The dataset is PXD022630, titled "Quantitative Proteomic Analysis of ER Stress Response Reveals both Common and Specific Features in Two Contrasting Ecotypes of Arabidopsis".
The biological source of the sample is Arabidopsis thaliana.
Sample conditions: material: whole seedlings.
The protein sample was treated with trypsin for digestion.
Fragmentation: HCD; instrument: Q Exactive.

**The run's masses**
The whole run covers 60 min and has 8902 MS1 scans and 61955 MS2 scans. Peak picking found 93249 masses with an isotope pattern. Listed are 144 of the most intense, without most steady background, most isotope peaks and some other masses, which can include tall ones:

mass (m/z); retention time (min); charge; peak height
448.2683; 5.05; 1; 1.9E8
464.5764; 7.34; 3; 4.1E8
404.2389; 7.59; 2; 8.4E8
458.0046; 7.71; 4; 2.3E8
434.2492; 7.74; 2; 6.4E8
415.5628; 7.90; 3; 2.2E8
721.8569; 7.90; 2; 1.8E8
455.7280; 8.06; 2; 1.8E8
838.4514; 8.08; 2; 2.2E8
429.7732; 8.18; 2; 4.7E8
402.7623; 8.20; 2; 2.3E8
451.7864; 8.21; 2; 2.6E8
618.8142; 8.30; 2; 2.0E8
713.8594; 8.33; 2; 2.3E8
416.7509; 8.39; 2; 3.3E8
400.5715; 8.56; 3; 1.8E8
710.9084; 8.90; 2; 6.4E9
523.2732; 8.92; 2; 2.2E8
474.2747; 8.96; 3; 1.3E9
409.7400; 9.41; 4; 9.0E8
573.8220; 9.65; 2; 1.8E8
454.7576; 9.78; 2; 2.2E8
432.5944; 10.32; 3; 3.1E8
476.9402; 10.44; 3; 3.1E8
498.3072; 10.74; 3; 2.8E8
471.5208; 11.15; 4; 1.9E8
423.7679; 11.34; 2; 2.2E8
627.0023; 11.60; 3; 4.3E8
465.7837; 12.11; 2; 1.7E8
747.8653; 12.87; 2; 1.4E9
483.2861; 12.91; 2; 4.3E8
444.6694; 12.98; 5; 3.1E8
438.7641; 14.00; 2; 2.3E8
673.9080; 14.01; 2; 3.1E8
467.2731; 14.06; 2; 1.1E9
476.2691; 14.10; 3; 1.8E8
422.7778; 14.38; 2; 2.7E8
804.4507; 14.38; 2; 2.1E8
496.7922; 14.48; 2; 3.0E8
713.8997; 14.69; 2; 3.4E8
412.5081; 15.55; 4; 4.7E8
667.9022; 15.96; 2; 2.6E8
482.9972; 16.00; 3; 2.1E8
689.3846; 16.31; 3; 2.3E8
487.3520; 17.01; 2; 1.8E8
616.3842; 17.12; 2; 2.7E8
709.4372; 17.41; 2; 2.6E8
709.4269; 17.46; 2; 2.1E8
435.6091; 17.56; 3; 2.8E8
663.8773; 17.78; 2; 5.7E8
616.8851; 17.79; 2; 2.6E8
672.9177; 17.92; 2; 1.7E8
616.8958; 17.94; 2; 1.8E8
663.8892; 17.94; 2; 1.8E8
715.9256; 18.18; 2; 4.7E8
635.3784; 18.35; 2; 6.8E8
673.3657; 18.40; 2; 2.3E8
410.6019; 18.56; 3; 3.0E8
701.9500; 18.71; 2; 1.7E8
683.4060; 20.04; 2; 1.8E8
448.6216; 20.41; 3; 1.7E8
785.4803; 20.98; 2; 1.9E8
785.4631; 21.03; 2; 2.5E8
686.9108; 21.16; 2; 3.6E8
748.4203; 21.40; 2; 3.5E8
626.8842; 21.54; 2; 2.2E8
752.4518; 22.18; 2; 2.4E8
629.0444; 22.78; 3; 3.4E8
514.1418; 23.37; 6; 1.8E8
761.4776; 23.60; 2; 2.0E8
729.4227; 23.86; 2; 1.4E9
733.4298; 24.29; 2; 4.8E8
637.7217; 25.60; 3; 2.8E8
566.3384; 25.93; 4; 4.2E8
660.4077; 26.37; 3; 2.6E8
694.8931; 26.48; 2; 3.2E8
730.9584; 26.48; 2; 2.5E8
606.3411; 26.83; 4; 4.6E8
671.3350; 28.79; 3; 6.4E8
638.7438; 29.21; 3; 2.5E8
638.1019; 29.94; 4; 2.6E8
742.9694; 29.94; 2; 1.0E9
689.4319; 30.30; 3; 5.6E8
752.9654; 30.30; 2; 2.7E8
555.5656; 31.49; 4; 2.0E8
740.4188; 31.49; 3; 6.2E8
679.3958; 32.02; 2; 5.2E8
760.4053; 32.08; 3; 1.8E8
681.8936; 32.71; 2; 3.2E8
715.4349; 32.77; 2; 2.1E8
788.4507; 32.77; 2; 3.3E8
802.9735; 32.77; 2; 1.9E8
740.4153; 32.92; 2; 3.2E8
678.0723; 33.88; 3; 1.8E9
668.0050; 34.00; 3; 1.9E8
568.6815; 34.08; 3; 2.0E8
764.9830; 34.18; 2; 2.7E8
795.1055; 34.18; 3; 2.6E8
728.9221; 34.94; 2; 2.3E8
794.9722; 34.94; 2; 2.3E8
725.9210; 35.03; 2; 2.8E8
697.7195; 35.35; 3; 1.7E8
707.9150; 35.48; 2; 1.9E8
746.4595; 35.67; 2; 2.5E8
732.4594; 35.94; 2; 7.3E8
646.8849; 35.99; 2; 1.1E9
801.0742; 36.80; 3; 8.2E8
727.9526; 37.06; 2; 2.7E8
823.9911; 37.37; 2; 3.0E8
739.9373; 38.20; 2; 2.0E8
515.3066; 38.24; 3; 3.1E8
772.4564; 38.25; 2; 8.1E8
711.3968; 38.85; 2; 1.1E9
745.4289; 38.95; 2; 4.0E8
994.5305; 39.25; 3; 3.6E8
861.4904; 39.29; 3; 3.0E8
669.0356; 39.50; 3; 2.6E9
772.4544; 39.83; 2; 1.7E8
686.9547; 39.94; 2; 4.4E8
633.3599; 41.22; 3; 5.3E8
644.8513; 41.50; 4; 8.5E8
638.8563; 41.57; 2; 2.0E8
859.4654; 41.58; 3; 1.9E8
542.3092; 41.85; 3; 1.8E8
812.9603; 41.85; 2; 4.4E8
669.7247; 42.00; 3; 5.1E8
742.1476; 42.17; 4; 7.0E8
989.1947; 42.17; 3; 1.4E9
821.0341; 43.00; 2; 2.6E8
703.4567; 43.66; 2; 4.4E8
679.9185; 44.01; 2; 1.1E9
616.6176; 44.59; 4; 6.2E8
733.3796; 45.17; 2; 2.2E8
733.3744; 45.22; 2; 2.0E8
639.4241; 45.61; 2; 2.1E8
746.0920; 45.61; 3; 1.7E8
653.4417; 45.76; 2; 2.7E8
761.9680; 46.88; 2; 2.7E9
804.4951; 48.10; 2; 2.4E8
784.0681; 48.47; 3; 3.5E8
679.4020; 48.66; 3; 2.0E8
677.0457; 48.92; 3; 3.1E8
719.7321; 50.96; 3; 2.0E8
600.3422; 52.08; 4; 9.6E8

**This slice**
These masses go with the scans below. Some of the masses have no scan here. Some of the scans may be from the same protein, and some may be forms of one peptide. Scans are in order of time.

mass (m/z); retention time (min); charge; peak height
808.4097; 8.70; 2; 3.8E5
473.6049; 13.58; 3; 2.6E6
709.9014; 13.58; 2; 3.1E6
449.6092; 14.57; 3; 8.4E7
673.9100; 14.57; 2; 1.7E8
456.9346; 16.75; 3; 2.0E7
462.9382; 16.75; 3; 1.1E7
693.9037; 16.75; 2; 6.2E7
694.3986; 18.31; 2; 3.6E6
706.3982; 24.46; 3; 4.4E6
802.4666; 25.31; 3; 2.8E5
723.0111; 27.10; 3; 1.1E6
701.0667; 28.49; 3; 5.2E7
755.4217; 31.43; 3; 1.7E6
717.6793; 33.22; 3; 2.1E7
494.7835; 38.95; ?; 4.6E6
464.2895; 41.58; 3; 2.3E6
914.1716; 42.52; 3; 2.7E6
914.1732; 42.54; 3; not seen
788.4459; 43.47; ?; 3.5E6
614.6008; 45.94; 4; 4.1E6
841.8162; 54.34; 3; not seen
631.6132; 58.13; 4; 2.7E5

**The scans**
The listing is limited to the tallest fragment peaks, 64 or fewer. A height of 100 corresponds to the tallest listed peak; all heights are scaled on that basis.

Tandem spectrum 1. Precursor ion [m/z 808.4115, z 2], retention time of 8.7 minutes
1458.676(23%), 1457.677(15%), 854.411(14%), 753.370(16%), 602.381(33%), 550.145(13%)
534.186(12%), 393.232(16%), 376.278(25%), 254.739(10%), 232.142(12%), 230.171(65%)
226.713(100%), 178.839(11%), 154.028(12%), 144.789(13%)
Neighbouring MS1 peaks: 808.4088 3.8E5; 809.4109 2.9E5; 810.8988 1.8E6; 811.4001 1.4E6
Assigned peaks:
ion	m/z
cleaved tag	230.171
y1	376.278
b1	393.232
y3	602.381
b5	753.370
b6	854.411
Proposed sequence: (tmt)-YSSGETC(cam)PEK(tmt) [fairly high, 95%]

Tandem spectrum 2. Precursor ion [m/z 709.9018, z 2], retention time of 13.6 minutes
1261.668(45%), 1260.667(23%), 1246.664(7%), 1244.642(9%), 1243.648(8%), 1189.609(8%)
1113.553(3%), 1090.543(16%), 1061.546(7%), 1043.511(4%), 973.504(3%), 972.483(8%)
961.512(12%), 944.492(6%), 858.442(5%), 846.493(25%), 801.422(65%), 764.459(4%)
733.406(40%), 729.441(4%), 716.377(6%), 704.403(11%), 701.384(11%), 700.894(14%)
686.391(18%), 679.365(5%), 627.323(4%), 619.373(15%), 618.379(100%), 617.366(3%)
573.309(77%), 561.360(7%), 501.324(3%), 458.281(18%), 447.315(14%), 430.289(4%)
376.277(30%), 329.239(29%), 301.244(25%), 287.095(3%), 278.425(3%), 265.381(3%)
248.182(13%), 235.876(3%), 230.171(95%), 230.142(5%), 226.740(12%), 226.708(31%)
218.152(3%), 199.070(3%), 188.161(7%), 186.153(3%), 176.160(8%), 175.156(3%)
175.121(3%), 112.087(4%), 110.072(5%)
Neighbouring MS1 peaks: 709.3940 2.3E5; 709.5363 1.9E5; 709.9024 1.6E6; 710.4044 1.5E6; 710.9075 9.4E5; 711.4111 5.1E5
Assigned peaks:
ion	m/z
cleaved tag	230.171
N(deam)GN internal	287.095
a1	301.244
b1	329.239
y1	376.277
a2	430.289
y2	447.315
b2	458.281
y3	561.360
b3	573.309
y4	618.379
y4 isotope	619.373
b4	686.391
p-H2O^2+	700.894
p-NH3^2+	701.384
y5-NH3	716.377
y5	733.406
b5	801.422
y6	846.493
b6	858.442
y7-NH3	944.492
y7	961.512
b7	972.483
b8	1043.511
y8	1090.543
Proposed sequence: (tmt)-VEDLN(deam)GNAK(tmt) [fairly high, 90%]

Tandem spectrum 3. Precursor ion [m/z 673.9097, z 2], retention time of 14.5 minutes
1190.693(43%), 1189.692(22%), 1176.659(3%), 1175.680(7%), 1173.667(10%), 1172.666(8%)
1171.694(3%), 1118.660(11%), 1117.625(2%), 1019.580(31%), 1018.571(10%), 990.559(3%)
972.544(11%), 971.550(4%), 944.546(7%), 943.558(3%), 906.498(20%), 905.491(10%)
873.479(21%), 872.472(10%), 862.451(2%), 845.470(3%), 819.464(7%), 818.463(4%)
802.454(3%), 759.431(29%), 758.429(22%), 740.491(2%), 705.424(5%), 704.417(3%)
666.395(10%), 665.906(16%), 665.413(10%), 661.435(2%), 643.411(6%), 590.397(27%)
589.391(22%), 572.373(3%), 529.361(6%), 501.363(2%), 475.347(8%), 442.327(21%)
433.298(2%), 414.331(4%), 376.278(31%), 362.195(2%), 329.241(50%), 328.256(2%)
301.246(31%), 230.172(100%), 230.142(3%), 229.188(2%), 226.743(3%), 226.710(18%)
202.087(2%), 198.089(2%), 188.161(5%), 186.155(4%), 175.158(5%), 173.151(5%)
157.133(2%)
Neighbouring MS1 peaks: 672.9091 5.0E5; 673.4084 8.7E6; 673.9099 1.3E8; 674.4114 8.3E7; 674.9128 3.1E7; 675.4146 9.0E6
Assigned peaks:
ion	m/z
cleaved tag	230.172
a1	301.246
b1	329.241
y1	376.278
a2	414.331
b2	442.327
y2	475.347
a3	501.363
b3	529.361
y3	589.391
y4	704.417
b5	758.429
y5	818.463
b6	872.472
y6	905.491
a7	943.558
b7	971.550
y7	1018.571
Proposed sequence: (tmt)-VLSNDNVK(tmt) [high, 99%]

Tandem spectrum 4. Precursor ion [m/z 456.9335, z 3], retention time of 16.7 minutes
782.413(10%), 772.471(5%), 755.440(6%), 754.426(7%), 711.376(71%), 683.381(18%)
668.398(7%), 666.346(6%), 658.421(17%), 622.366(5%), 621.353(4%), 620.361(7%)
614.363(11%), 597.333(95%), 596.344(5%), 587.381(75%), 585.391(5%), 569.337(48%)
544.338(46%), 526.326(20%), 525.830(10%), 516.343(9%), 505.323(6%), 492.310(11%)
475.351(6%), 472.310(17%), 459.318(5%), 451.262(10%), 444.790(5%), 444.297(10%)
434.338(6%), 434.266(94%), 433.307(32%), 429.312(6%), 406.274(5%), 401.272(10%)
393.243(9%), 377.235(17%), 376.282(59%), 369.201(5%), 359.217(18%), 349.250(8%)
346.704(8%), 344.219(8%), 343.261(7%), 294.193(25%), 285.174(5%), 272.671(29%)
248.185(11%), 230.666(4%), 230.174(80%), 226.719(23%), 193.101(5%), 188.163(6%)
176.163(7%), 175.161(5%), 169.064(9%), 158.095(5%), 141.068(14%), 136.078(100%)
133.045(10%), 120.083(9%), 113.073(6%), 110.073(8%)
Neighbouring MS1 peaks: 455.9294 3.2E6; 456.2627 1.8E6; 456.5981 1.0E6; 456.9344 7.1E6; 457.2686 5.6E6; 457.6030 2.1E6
Assigned peaks:
ion	m/z
T(-h2o)G-CO internal	113.073
imm. F	120.083
imm. Y	136.078
T(-h2o)G internal	141.068
cleaved tag	230.174
y4^2+	294.193
a1	349.250
y1	376.282
a2	406.274
y2	433.307
b2	434.266
p-NH3^3+	451.262
y3	516.343
a3	569.337
y4	587.381
b3	597.333
y5	658.421
a4	683.381
b4	711.376
a5	754.426
y6-NH3	755.440
y6	772.471
b5	782.413
Proposed sequence: (tmt)-FGYNAAT(-h2o)GK(tmt) [fairly high, 90%]

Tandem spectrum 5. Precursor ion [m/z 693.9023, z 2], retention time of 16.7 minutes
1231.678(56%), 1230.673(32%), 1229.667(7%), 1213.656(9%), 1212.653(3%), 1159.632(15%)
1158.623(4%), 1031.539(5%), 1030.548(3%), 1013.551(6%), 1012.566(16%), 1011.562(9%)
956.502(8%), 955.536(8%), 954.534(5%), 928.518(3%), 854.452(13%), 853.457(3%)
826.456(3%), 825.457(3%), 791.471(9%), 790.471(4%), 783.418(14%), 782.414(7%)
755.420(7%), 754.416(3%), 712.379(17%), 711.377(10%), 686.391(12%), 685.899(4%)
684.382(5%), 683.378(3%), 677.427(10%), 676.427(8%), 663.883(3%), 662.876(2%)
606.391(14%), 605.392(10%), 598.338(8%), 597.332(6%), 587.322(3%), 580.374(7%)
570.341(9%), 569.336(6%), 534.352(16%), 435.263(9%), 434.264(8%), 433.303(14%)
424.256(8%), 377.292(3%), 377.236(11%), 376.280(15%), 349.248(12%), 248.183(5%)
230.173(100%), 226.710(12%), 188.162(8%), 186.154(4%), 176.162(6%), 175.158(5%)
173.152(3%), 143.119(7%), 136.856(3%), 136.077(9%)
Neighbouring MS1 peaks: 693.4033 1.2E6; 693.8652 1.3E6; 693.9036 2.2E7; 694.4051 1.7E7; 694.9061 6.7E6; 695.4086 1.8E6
Compared with scan 4, the neutral mass is about 18.01 Da heavier. Recurring here: that scan's b2, b3, b4, b5, y1 and y2. Shifted by that mass: that scan's y3 to 534.352, y4 to 605.392, y5 to 676.427, y6 to 790.471.
Assigned peaks:
ion	m/z
imm. Y	136.077
cleaved tag	230.173
a1	349.248
y1	376.280
y2	433.303
b2	434.264
y3	534.352
a3	569.336
b3	597.332
y4	605.392
y5	676.427
a4	683.378
b4	711.377
a5	754.416
b5	782.414
y6	790.471
a6	825.457
a6 isotope	826.456
b6	853.457
Proposed sequence: (tmt)-FGYNAATGK(tmt) [high, 99%]

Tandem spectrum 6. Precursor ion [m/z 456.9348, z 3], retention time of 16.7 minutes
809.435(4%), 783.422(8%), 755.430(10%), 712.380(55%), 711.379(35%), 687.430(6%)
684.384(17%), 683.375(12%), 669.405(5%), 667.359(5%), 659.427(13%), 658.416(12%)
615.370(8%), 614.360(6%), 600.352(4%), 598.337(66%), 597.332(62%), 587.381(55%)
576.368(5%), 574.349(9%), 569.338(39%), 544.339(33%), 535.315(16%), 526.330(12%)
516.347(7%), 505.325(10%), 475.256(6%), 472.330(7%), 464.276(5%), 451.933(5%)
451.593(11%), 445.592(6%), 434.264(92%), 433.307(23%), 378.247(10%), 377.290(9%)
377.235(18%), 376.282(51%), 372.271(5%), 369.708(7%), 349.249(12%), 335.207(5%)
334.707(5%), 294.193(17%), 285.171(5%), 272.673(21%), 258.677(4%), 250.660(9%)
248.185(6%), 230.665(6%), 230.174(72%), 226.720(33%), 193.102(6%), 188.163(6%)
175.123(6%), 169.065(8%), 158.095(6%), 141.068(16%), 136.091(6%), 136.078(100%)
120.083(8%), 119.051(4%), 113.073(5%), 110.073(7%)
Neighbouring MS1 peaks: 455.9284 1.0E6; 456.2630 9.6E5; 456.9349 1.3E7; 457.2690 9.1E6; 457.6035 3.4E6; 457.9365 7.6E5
The same precursor as scan 4 and at about the same time. Recurring here: scan 4's b3, b4, y1, y2, y3, y4, y4^2+ and y5.
Assigned peaks:
ion	m/z
T(-h2o)G-CO internal	113.073
imm. F	120.083
imm. Y	136.078
T(-h2o)G internal	141.068
cleaved tag	230.174
y3^2+	258.677
y4^2+	294.193
a1	349.249
y1	376.282
b1	377.235
y1 isotope	377.290
y2	433.307
b2	434.264
y3	516.347
a3	569.338
y4	587.381
b3	597.332
y5	658.416
a4	683.375
b4	711.379
y6-NH3	755.430
Proposed sequence: (tmt)-FGYNAAT(-h2o)GK(tmt) [fairly high, 90%]

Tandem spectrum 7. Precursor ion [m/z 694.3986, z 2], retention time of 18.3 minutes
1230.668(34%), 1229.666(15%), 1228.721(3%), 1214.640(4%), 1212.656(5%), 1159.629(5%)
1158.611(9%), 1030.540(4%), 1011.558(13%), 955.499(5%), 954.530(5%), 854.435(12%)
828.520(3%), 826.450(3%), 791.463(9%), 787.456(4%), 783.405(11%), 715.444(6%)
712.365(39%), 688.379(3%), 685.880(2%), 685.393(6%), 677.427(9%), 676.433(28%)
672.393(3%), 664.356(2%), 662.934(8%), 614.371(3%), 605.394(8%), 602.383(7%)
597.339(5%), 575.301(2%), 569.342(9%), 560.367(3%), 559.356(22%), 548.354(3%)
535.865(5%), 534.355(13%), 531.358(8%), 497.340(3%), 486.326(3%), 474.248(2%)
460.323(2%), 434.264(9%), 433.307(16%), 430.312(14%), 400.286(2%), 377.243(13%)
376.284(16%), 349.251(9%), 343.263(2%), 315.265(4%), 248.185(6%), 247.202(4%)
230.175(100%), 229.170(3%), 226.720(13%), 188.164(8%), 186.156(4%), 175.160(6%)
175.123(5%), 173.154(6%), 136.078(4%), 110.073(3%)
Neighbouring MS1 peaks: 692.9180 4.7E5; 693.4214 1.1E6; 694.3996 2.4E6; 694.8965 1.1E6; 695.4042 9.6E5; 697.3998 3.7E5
Relative to scan 5, the neutral mass is about 0.99 Da heavier. The peaks in common include scan 5's b2, b3, y1, y2, y3, y4 and y5. Moved by the same mass: that scan's b4 to 712.365, b5 to 783.405, b6 to 854.435, y6 to 791.463.
Assigned peaks:
ion	m/z
imm. Y	136.078
cleaved tag	230.175
a1	349.251
y1	376.284
b1	377.243
y2	433.307
b2	434.264
y3	534.355
a3	569.342
b3	597.339
y4	605.394
y5	676.433
y5 isotope	677.427
p-H2O^2+	685.393
p-NH3^2+	685.880
b4	712.365
b5	783.405
y6	791.463
a6	826.450
b6	854.435
y7	954.530
b7	955.499
y8	1011.558
Proposed sequence: (tmt)-FGYN(deam)AATGK(tmt) [high, 99%]

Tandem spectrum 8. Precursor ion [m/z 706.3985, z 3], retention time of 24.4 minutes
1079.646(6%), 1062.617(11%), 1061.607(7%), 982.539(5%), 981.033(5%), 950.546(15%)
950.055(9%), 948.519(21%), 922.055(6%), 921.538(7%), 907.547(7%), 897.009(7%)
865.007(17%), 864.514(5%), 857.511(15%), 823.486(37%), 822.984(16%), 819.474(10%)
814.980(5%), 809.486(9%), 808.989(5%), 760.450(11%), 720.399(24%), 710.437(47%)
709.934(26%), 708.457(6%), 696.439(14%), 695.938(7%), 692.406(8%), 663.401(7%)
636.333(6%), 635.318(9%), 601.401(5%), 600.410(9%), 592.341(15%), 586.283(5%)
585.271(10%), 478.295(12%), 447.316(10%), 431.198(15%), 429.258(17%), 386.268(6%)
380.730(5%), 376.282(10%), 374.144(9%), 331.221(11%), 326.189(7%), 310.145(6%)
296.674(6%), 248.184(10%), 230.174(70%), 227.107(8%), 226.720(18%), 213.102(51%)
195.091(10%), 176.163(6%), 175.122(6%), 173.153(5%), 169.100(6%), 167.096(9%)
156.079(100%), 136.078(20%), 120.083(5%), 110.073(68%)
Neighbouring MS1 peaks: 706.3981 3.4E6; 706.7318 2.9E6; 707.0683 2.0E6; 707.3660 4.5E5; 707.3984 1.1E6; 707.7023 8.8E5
Assigned peaks:
ion	m/z
imm. H	110.073
imm. F	120.083
y1	156.079
y2-H2O	195.091
y2	213.102
cleaved tag	230.174
y3	326.189
b1	331.221
PEM(ox) internal	374.144
b2	478.295
b3	592.341
EIK(tmt) internal	600.410
y6-CH4SO	635.318
a4	692.406
b8^2+	709.934
b4	720.399
b5	819.474
b10^2+	822.984
b6	948.519
b7	1061.607
Proposed sequence: (tmt)-TFNQVEIK(tmt)PEM(ox)IGH [high, 99%]

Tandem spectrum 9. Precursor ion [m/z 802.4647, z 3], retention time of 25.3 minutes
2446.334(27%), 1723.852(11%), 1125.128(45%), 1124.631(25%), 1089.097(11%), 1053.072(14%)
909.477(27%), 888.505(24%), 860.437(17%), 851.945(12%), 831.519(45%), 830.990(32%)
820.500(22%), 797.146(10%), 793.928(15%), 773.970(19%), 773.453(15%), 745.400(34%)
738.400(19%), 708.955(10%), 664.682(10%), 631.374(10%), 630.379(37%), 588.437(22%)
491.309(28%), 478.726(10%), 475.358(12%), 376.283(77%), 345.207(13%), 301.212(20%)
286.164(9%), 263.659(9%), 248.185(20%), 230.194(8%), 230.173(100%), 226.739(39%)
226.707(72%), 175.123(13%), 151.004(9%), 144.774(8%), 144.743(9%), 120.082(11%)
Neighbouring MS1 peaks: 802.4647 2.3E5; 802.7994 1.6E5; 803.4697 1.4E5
Assigned peaks:
ion	m/z
cleaved tag	230.173
b1	301.212
y1	376.283
y2	475.358
y3	588.437
b4	630.379
b4 isotope	631.374
y9^2+	708.955
b9^2+	738.400
b5	745.400
y10^2+	773.453
y11^2+	830.990
y6	831.519
b12^2+	851.945
b6	860.437
y12^2+	888.505
b13^2+	909.477
y15^2+	1053.072
Proposed sequence: (tmt)-ATLDN(deam)DEEK(tmt)VGADIVK(tmt) [high, 99%]

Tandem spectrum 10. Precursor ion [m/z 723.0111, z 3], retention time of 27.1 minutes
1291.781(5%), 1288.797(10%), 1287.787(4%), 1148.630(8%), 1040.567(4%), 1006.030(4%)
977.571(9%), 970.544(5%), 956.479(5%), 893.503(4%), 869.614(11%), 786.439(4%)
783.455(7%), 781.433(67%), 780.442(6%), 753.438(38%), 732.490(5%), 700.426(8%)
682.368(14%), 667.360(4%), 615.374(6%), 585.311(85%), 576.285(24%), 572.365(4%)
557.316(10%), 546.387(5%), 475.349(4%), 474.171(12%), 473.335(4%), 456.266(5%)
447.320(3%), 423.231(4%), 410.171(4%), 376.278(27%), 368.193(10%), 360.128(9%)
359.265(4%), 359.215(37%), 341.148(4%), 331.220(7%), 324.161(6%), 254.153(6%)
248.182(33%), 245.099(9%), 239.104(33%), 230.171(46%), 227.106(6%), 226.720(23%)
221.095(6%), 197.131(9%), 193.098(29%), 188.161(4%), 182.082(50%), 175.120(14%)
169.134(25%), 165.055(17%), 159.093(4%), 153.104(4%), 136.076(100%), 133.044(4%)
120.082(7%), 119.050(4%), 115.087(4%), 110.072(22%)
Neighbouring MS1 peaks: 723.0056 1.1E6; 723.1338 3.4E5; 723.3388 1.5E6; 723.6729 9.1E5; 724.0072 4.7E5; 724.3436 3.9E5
Assigned peaks:
ion	m/z
imm. Y	136.076
PV-CO internal	169.134
y1	182.082
PV internal	197.131
y2-H2O	221.095
PE internal	227.106
cleaved tag	230.171
y2	239.104
PM(ox) internal	245.099
PVG internal	254.153
PEP internal	324.161
a1	331.220
b1	359.215
PM(ox)D internal	360.128
PVGN internal	368.193
PEPV internal	423.231
b2	456.266
NPM(ox)D internal	474.171
a3	557.316
b3	585.311
b4	682.368
a5	753.438
b5	781.433
b9	1148.630
Proposed sequence: (tmt)-EPEPVPVGNPM(ox)DNSGYGY [high, 99%]
Probable co-eluting peptide: (tmt)-TQIQPQDVHLIYVTER/3 at m/z 723.74, with y1 175.120, b3 572.365, b4 700.426, y7 893.503, b7 1040.567

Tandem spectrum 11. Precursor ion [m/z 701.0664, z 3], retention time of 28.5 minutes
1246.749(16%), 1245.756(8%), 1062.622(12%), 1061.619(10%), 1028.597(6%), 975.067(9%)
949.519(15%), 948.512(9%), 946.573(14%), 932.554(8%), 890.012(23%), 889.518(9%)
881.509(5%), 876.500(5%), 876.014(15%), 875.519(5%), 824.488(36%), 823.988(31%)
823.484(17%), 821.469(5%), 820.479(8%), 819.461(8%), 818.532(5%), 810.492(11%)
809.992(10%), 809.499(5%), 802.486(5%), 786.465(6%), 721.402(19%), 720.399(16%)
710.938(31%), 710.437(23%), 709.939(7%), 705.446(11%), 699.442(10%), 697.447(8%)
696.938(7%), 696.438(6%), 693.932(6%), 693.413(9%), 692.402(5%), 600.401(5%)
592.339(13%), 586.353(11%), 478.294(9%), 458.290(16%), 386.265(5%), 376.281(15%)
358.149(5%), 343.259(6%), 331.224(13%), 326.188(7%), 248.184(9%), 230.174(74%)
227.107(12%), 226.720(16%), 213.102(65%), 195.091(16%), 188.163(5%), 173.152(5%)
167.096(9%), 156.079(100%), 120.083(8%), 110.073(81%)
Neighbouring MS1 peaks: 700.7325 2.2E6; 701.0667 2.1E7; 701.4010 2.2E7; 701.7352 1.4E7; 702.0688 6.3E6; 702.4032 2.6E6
Relative to scan 8, this peptide measures about 16.00 Da lighter. Shared peaks include that scan's b2, b3, b4, b6, b8^2+, y1, y2 and y3.
Assigned peaks:
ion	m/z
imm. H	110.073
imm. F	120.083
y1	156.079
y2-H2O	195.091
y2	213.102
cleaved tag	230.174
y3	326.188
b1	331.224
PEM internal	358.149
b2	478.294
b3	592.339
EIK(tmt) internal	600.401
a4	692.402
EIK(tmt)P internal	697.447
b8^2+	709.939
b4	720.399
b6	948.512
Proposed sequence: (tmt)-TFNQVEIK(tmt)PEMIGH [high, 99%]

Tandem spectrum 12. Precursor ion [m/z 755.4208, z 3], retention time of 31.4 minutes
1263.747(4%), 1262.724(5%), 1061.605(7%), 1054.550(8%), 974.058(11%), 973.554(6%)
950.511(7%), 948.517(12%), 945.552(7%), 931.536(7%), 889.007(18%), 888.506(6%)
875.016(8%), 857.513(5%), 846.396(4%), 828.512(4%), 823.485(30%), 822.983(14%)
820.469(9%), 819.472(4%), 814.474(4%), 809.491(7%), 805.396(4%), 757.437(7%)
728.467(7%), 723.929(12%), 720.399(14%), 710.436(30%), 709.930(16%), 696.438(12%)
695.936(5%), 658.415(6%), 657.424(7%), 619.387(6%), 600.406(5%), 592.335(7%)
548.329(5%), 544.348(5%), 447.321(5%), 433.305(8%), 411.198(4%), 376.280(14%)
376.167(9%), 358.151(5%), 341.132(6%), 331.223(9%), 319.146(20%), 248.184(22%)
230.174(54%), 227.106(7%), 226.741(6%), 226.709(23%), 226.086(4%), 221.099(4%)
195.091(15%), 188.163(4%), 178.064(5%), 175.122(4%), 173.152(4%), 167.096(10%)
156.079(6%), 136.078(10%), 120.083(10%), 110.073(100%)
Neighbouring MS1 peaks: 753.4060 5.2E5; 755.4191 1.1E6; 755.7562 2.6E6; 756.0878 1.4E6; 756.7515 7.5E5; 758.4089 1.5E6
Relative to scan 11, the neutral mass is about 163.06 Da heavier. Shared peaks include scan 11's b1, b3, b4, b6 and b8^2+. Shifted by that mass: scan 11's y1 to 319.146 (y2 here), y2 to 376.167 (y3 here).
Assigned peaks:
ion	m/z
imm. H	110.073
imm. F	120.083
imm. Y	136.078
cleaved tag	230.174
y2	319.146
b1	331.223
y3-H2O	358.151
y3	376.167
b3	592.335
EIK(tmt) internal	600.406
b8^2+	709.930
b4	720.399
b10-NH3^2+	814.474
b5	819.472
b10^2+	822.983
y7	846.396
b11^2+	888.506
b6	948.517
b13^2+	973.554
b13^2+ isotope	974.058
b7	1061.605
Proposed sequence: (tmt)-TFNQVEIK(tmt)PEMIGHY [high, 99%]

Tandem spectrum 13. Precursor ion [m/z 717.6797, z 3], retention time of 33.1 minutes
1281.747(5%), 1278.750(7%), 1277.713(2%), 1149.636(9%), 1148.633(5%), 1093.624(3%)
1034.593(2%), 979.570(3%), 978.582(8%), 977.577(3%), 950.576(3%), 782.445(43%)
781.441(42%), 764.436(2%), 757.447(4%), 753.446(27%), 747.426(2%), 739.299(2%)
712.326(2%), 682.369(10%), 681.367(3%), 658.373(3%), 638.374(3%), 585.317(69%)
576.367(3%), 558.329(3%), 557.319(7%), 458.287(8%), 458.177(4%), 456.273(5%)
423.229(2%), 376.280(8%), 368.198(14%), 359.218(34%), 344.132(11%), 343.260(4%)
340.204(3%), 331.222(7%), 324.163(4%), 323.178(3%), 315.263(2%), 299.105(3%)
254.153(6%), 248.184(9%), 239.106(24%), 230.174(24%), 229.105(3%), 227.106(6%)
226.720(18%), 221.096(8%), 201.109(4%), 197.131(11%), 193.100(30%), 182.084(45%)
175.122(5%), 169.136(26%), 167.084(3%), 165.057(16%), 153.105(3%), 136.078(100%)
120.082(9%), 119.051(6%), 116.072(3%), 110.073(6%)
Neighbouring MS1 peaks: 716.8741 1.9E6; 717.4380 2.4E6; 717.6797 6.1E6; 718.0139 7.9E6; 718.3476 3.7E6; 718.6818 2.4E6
Compared with scan 10, the neutral mass is about 15.99 Da lighter. Recurring here: scan 10's b1, b2, b3, b4, b5, b9, y1 and y2.
Assigned peaks:
ion	m/z
imm. Y	136.078
PV-CO internal	169.136
y1	182.084
PV internal	197.131
PM-CO internal	201.109
y2-H2O	221.096
PE internal	227.106
PM internal	229.105
cleaved tag	230.174
y2	239.106
PVG internal	254.153
PEP internal	324.163
a1	331.222
PMD internal	344.132
b1	359.218
PVGN internal	368.198
PEPV internal	423.229
b2	456.273
NPMD internal	458.177
a3	557.319
a3 isotope	558.329
b3	585.317
b4	682.369
a5	753.446
b5	781.441
b8	1034.593
b9	1148.633
Proposed sequence: (tmt)-EPEPVPVGNPMDNSGYGY [high, 99%]

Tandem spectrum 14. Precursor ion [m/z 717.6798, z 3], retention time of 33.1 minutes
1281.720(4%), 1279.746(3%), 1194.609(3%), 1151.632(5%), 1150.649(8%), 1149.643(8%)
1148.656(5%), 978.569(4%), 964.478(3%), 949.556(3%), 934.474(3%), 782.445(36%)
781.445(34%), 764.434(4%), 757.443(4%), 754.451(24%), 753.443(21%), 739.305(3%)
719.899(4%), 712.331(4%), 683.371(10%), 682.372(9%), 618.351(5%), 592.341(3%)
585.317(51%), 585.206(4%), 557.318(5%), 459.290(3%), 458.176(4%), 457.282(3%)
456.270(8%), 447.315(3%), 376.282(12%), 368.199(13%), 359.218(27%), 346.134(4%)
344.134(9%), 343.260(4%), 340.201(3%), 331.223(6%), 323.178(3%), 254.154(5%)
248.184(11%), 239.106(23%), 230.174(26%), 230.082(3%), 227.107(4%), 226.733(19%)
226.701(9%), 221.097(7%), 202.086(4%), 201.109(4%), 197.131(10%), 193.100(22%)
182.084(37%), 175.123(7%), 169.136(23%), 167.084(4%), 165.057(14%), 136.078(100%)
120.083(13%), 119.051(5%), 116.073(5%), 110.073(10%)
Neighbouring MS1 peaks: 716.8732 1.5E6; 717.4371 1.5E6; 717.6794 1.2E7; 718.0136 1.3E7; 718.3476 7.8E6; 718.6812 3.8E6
Same precursor as scan 13 and at about the same time. Recurring here: scan 13's b1, b2, b3, b4, b5, y1 and y2.
Assigned peaks:
ion	m/z
imm. Y	136.078
PV-CO internal	169.136
y1	182.084
PV internal	197.131
NS internal	202.086
y2-H2O	221.097
PE internal	227.107
DN internal	230.082
cleaved tag	230.174
y2	239.106
PVG internal	254.154
a1	331.223
PMD internal	344.134
b1	359.218
PVGN internal	368.199
b2	456.270
NPMD internal	458.176
a3	557.318
b3	585.317
b4	682.372
a5	753.443
b5	781.445
Proposed sequence: (tmt)-EPEPVPVGNPMDNSGYGY [fairly high, 90%]

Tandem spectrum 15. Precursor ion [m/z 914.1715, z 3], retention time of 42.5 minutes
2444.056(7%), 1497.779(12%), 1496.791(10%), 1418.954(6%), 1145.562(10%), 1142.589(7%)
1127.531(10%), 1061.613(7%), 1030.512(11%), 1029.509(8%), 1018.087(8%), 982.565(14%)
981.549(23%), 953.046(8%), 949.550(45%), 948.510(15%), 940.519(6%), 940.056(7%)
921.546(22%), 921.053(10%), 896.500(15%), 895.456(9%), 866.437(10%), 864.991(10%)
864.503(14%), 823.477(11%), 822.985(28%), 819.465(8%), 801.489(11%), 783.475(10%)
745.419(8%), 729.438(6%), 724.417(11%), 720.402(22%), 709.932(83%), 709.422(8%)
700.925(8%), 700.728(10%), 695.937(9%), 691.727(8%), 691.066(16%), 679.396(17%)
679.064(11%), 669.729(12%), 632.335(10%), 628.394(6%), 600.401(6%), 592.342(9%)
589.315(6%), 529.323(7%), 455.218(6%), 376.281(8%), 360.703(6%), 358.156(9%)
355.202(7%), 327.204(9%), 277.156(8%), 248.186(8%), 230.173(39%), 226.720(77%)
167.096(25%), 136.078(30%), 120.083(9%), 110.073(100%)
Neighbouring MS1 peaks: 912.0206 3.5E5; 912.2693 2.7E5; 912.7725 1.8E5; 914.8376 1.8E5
Relative to scan 8, the neutral mass is about 623.32 Da heavier. Recurring here: that scan's b3, b4, b5, b6, b7, b8^2+ and b10^2+.
Assigned peaks:
ion	m/z
imm. H	110.073
imm. F	120.083
imm. Y	136.078
cleaved tag	230.173
GHY internal	358.156
M(ox)IGH internal	455.218
b3	592.342
EIK(tmt) internal	600.401
b8-H2O^2+	700.925
b8^2+	709.932
b4	720.402
b5	819.465
b10^2+	822.985
b10^2+ isotope	823.477
b11^2+	896.500
b6	948.510
b12^2+	953.046
b13^2+	981.549
b7	1061.613
Proposed sequence: (tmt)-TFNQVEIK(tmt)PEM(ox)IGHYLAEF [high, 99%]

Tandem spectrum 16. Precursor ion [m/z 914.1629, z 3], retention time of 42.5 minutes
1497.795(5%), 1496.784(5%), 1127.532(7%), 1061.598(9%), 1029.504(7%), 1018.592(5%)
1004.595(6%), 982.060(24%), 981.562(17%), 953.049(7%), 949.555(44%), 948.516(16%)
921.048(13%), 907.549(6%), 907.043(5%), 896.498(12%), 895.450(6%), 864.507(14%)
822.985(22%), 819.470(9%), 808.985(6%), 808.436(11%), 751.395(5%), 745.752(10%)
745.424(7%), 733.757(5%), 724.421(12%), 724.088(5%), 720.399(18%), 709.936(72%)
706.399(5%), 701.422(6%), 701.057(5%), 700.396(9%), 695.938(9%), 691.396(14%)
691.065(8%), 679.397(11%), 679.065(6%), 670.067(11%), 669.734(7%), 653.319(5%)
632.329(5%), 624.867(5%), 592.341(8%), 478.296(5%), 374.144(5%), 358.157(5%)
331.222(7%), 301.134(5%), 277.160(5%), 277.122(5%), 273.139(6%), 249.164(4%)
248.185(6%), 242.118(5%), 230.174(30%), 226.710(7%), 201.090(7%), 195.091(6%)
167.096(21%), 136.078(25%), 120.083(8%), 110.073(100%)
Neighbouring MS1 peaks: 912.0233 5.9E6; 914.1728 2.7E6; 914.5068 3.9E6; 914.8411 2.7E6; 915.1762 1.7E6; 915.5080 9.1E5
The same precursor as scan 15 and at about the same time. Recurring here: that scan's b5, b6, b7, b8^2+, b10^2+, b11^2+, b12^2+ and b13^2+.
Assigned peaks:
ion	m/z
imm. H	110.073
imm. F	120.083
imm. Y	136.078
GH-CO internal	167.096
GH internal	195.091
AE internal	201.090
cleaved tag	230.174
YL-CO internal	249.164
HY-CO internal	273.139
y2-H2O	277.122
YL internal	277.160
HY internal	301.134
b1	331.222
GHY internal	358.157
PEM(ox) internal	374.144
b2	478.296
b3	592.341
b8-NH3^2+	701.422
b8^2+	709.936
b4	720.399
b5	819.470
b10^2+	822.985
b11^2+	896.498
b6	948.516
b12^2+	953.049
b13^2+	981.562
b13^2+ isotope	982.060
b7	1061.598
Proposed sequence: (tmt)-TFNQVEIK(tmt)PEM(ox)IGHYLAEF [high, 99%]

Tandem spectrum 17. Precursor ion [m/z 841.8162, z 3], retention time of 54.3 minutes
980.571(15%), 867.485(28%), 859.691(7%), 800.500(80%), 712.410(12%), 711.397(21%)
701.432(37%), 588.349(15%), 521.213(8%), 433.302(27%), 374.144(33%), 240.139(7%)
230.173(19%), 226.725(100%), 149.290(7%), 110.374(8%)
Assigned peaks:
ion	m/z
cleaved tag	230.173
PEM(ox) internal	374.144
y2	433.302
b3	588.349
b4	701.432
y4	711.397
y4 isotope	712.410
b5	800.500
y6	867.485
y7	980.571
Proposed sequence: (tmt)-NMIIVPEM(ox)IGSIIGVYN(deam)GK(tmt) [fairly high, 85%]; alternatively other [very low, 15%]

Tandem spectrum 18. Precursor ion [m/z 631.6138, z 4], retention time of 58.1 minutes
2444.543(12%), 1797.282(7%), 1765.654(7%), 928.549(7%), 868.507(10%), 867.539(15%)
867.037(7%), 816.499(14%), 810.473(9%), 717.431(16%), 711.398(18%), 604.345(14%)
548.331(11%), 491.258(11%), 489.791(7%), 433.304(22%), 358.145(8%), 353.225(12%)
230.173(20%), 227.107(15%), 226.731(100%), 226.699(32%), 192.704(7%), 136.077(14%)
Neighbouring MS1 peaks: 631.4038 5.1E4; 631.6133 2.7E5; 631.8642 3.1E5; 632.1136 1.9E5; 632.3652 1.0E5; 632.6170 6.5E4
Assigned peaks:
ion	m/z
imm. Y	136.077
cleaved tag	230.173
PEM internal	358.145
y2	433.304
b2	491.258
y3	548.331
b3	604.345
y4	711.398
b4	717.431
y5	810.473
b5	816.499
Proposed sequence: (tmt)-NM(ox)IIVPEMIGSIIGVYN(deam)GK(tmt) [fairly high, 90%]

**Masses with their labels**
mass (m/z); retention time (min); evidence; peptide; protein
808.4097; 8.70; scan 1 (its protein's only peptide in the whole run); (tmt)-YSSGETC(cam)PEK(tmt); AERO1 (rests on one peptide)
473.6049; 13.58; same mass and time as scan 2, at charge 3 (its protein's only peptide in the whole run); (tmt)-VEDLN(deam)GNAK(tmt); PLP2 (rests on one peptide)
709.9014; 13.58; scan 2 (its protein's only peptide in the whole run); (tmt)-VEDLN(deam)GNAK(tmt); PLP2 (rests on one peptide)
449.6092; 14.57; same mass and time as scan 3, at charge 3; (tmt)-VLSNDNVK(tmt); CPN60B1
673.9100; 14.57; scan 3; (tmt)-VLSNDNVK(tmt); CPN60B1
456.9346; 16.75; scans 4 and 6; (tmt)-FGYNAAT(-h2o)GK(tmt); CPN60B1 (or a close relative)
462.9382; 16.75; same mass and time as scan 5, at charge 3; (tmt)-FGYNAATGK(tmt); CPN60B1 (or a close relative)
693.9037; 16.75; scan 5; (tmt)-FGYNAATGK(tmt); CPN60B1 (or a close relative)
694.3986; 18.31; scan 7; (tmt)-FGYN(deam)AATGK(tmt); CPN60B1 (or a close relative)
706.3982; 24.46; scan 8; (tmt)-TFNQVEIK(tmt)PEM(ox)IGH; RPS15A (or a close relative)
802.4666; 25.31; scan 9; (tmt)-ATLDN(deam)DEEK(tmt)VGADIVK(tmt); CPN60B1
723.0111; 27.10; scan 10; (tmt)-EPEPVPVGNPM(ox)DNSGYGY; CPN60B1
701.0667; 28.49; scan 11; (tmt)-TFNQVEIK(tmt)PEMIGH; RPS15A (or a close relative)
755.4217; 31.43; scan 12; (tmt)-TFNQVEIK(tmt)PEMIGHY; RPS15A (or a close relative)
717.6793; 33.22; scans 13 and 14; (tmt)-EPEPVPVGNPMDNSGYGY; CPN60B1
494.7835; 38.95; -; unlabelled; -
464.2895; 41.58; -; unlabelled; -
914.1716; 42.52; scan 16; (tmt)-TFNQVEIK(tmt)PEM(ox)IGHYLAEF; RPS15A (or a close relative)
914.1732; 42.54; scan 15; (tmt)-TFNQVEIK(tmt)PEM(ox)IGHYLAEF; RPS15A (or a close relative)
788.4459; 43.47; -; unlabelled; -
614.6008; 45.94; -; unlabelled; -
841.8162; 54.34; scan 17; (tmt)-NMIIVPEM(ox)IGSIIGVYN(deam)GK(tmt); RPS15A (or a close relative)
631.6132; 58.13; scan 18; (tmt)-NM(ox)IIVPEMIGSIIGVYN(deam)GK(tmt); RPS15A (or a close relative)

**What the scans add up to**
- Scans 3, 4, 5, 6, 7, 9, 10, 13 and 14: 4 peptides of Chaperonin 60 subunit beta 1, chloroplastic (CPN60B1, P21240). These scans cover residues 485-500, 525-541 and 583-600 of its 600 residues. 1 of the peptides could also come from a close relative.
- Scans 8, 11, 12, 15, 16, 17 and 18: 4 peptides of Small ribosomal subunit protein uS19u (RPS15A, Q08112). These scans cover residues 89-126 of its 152 residues. Each could also come from a close relative.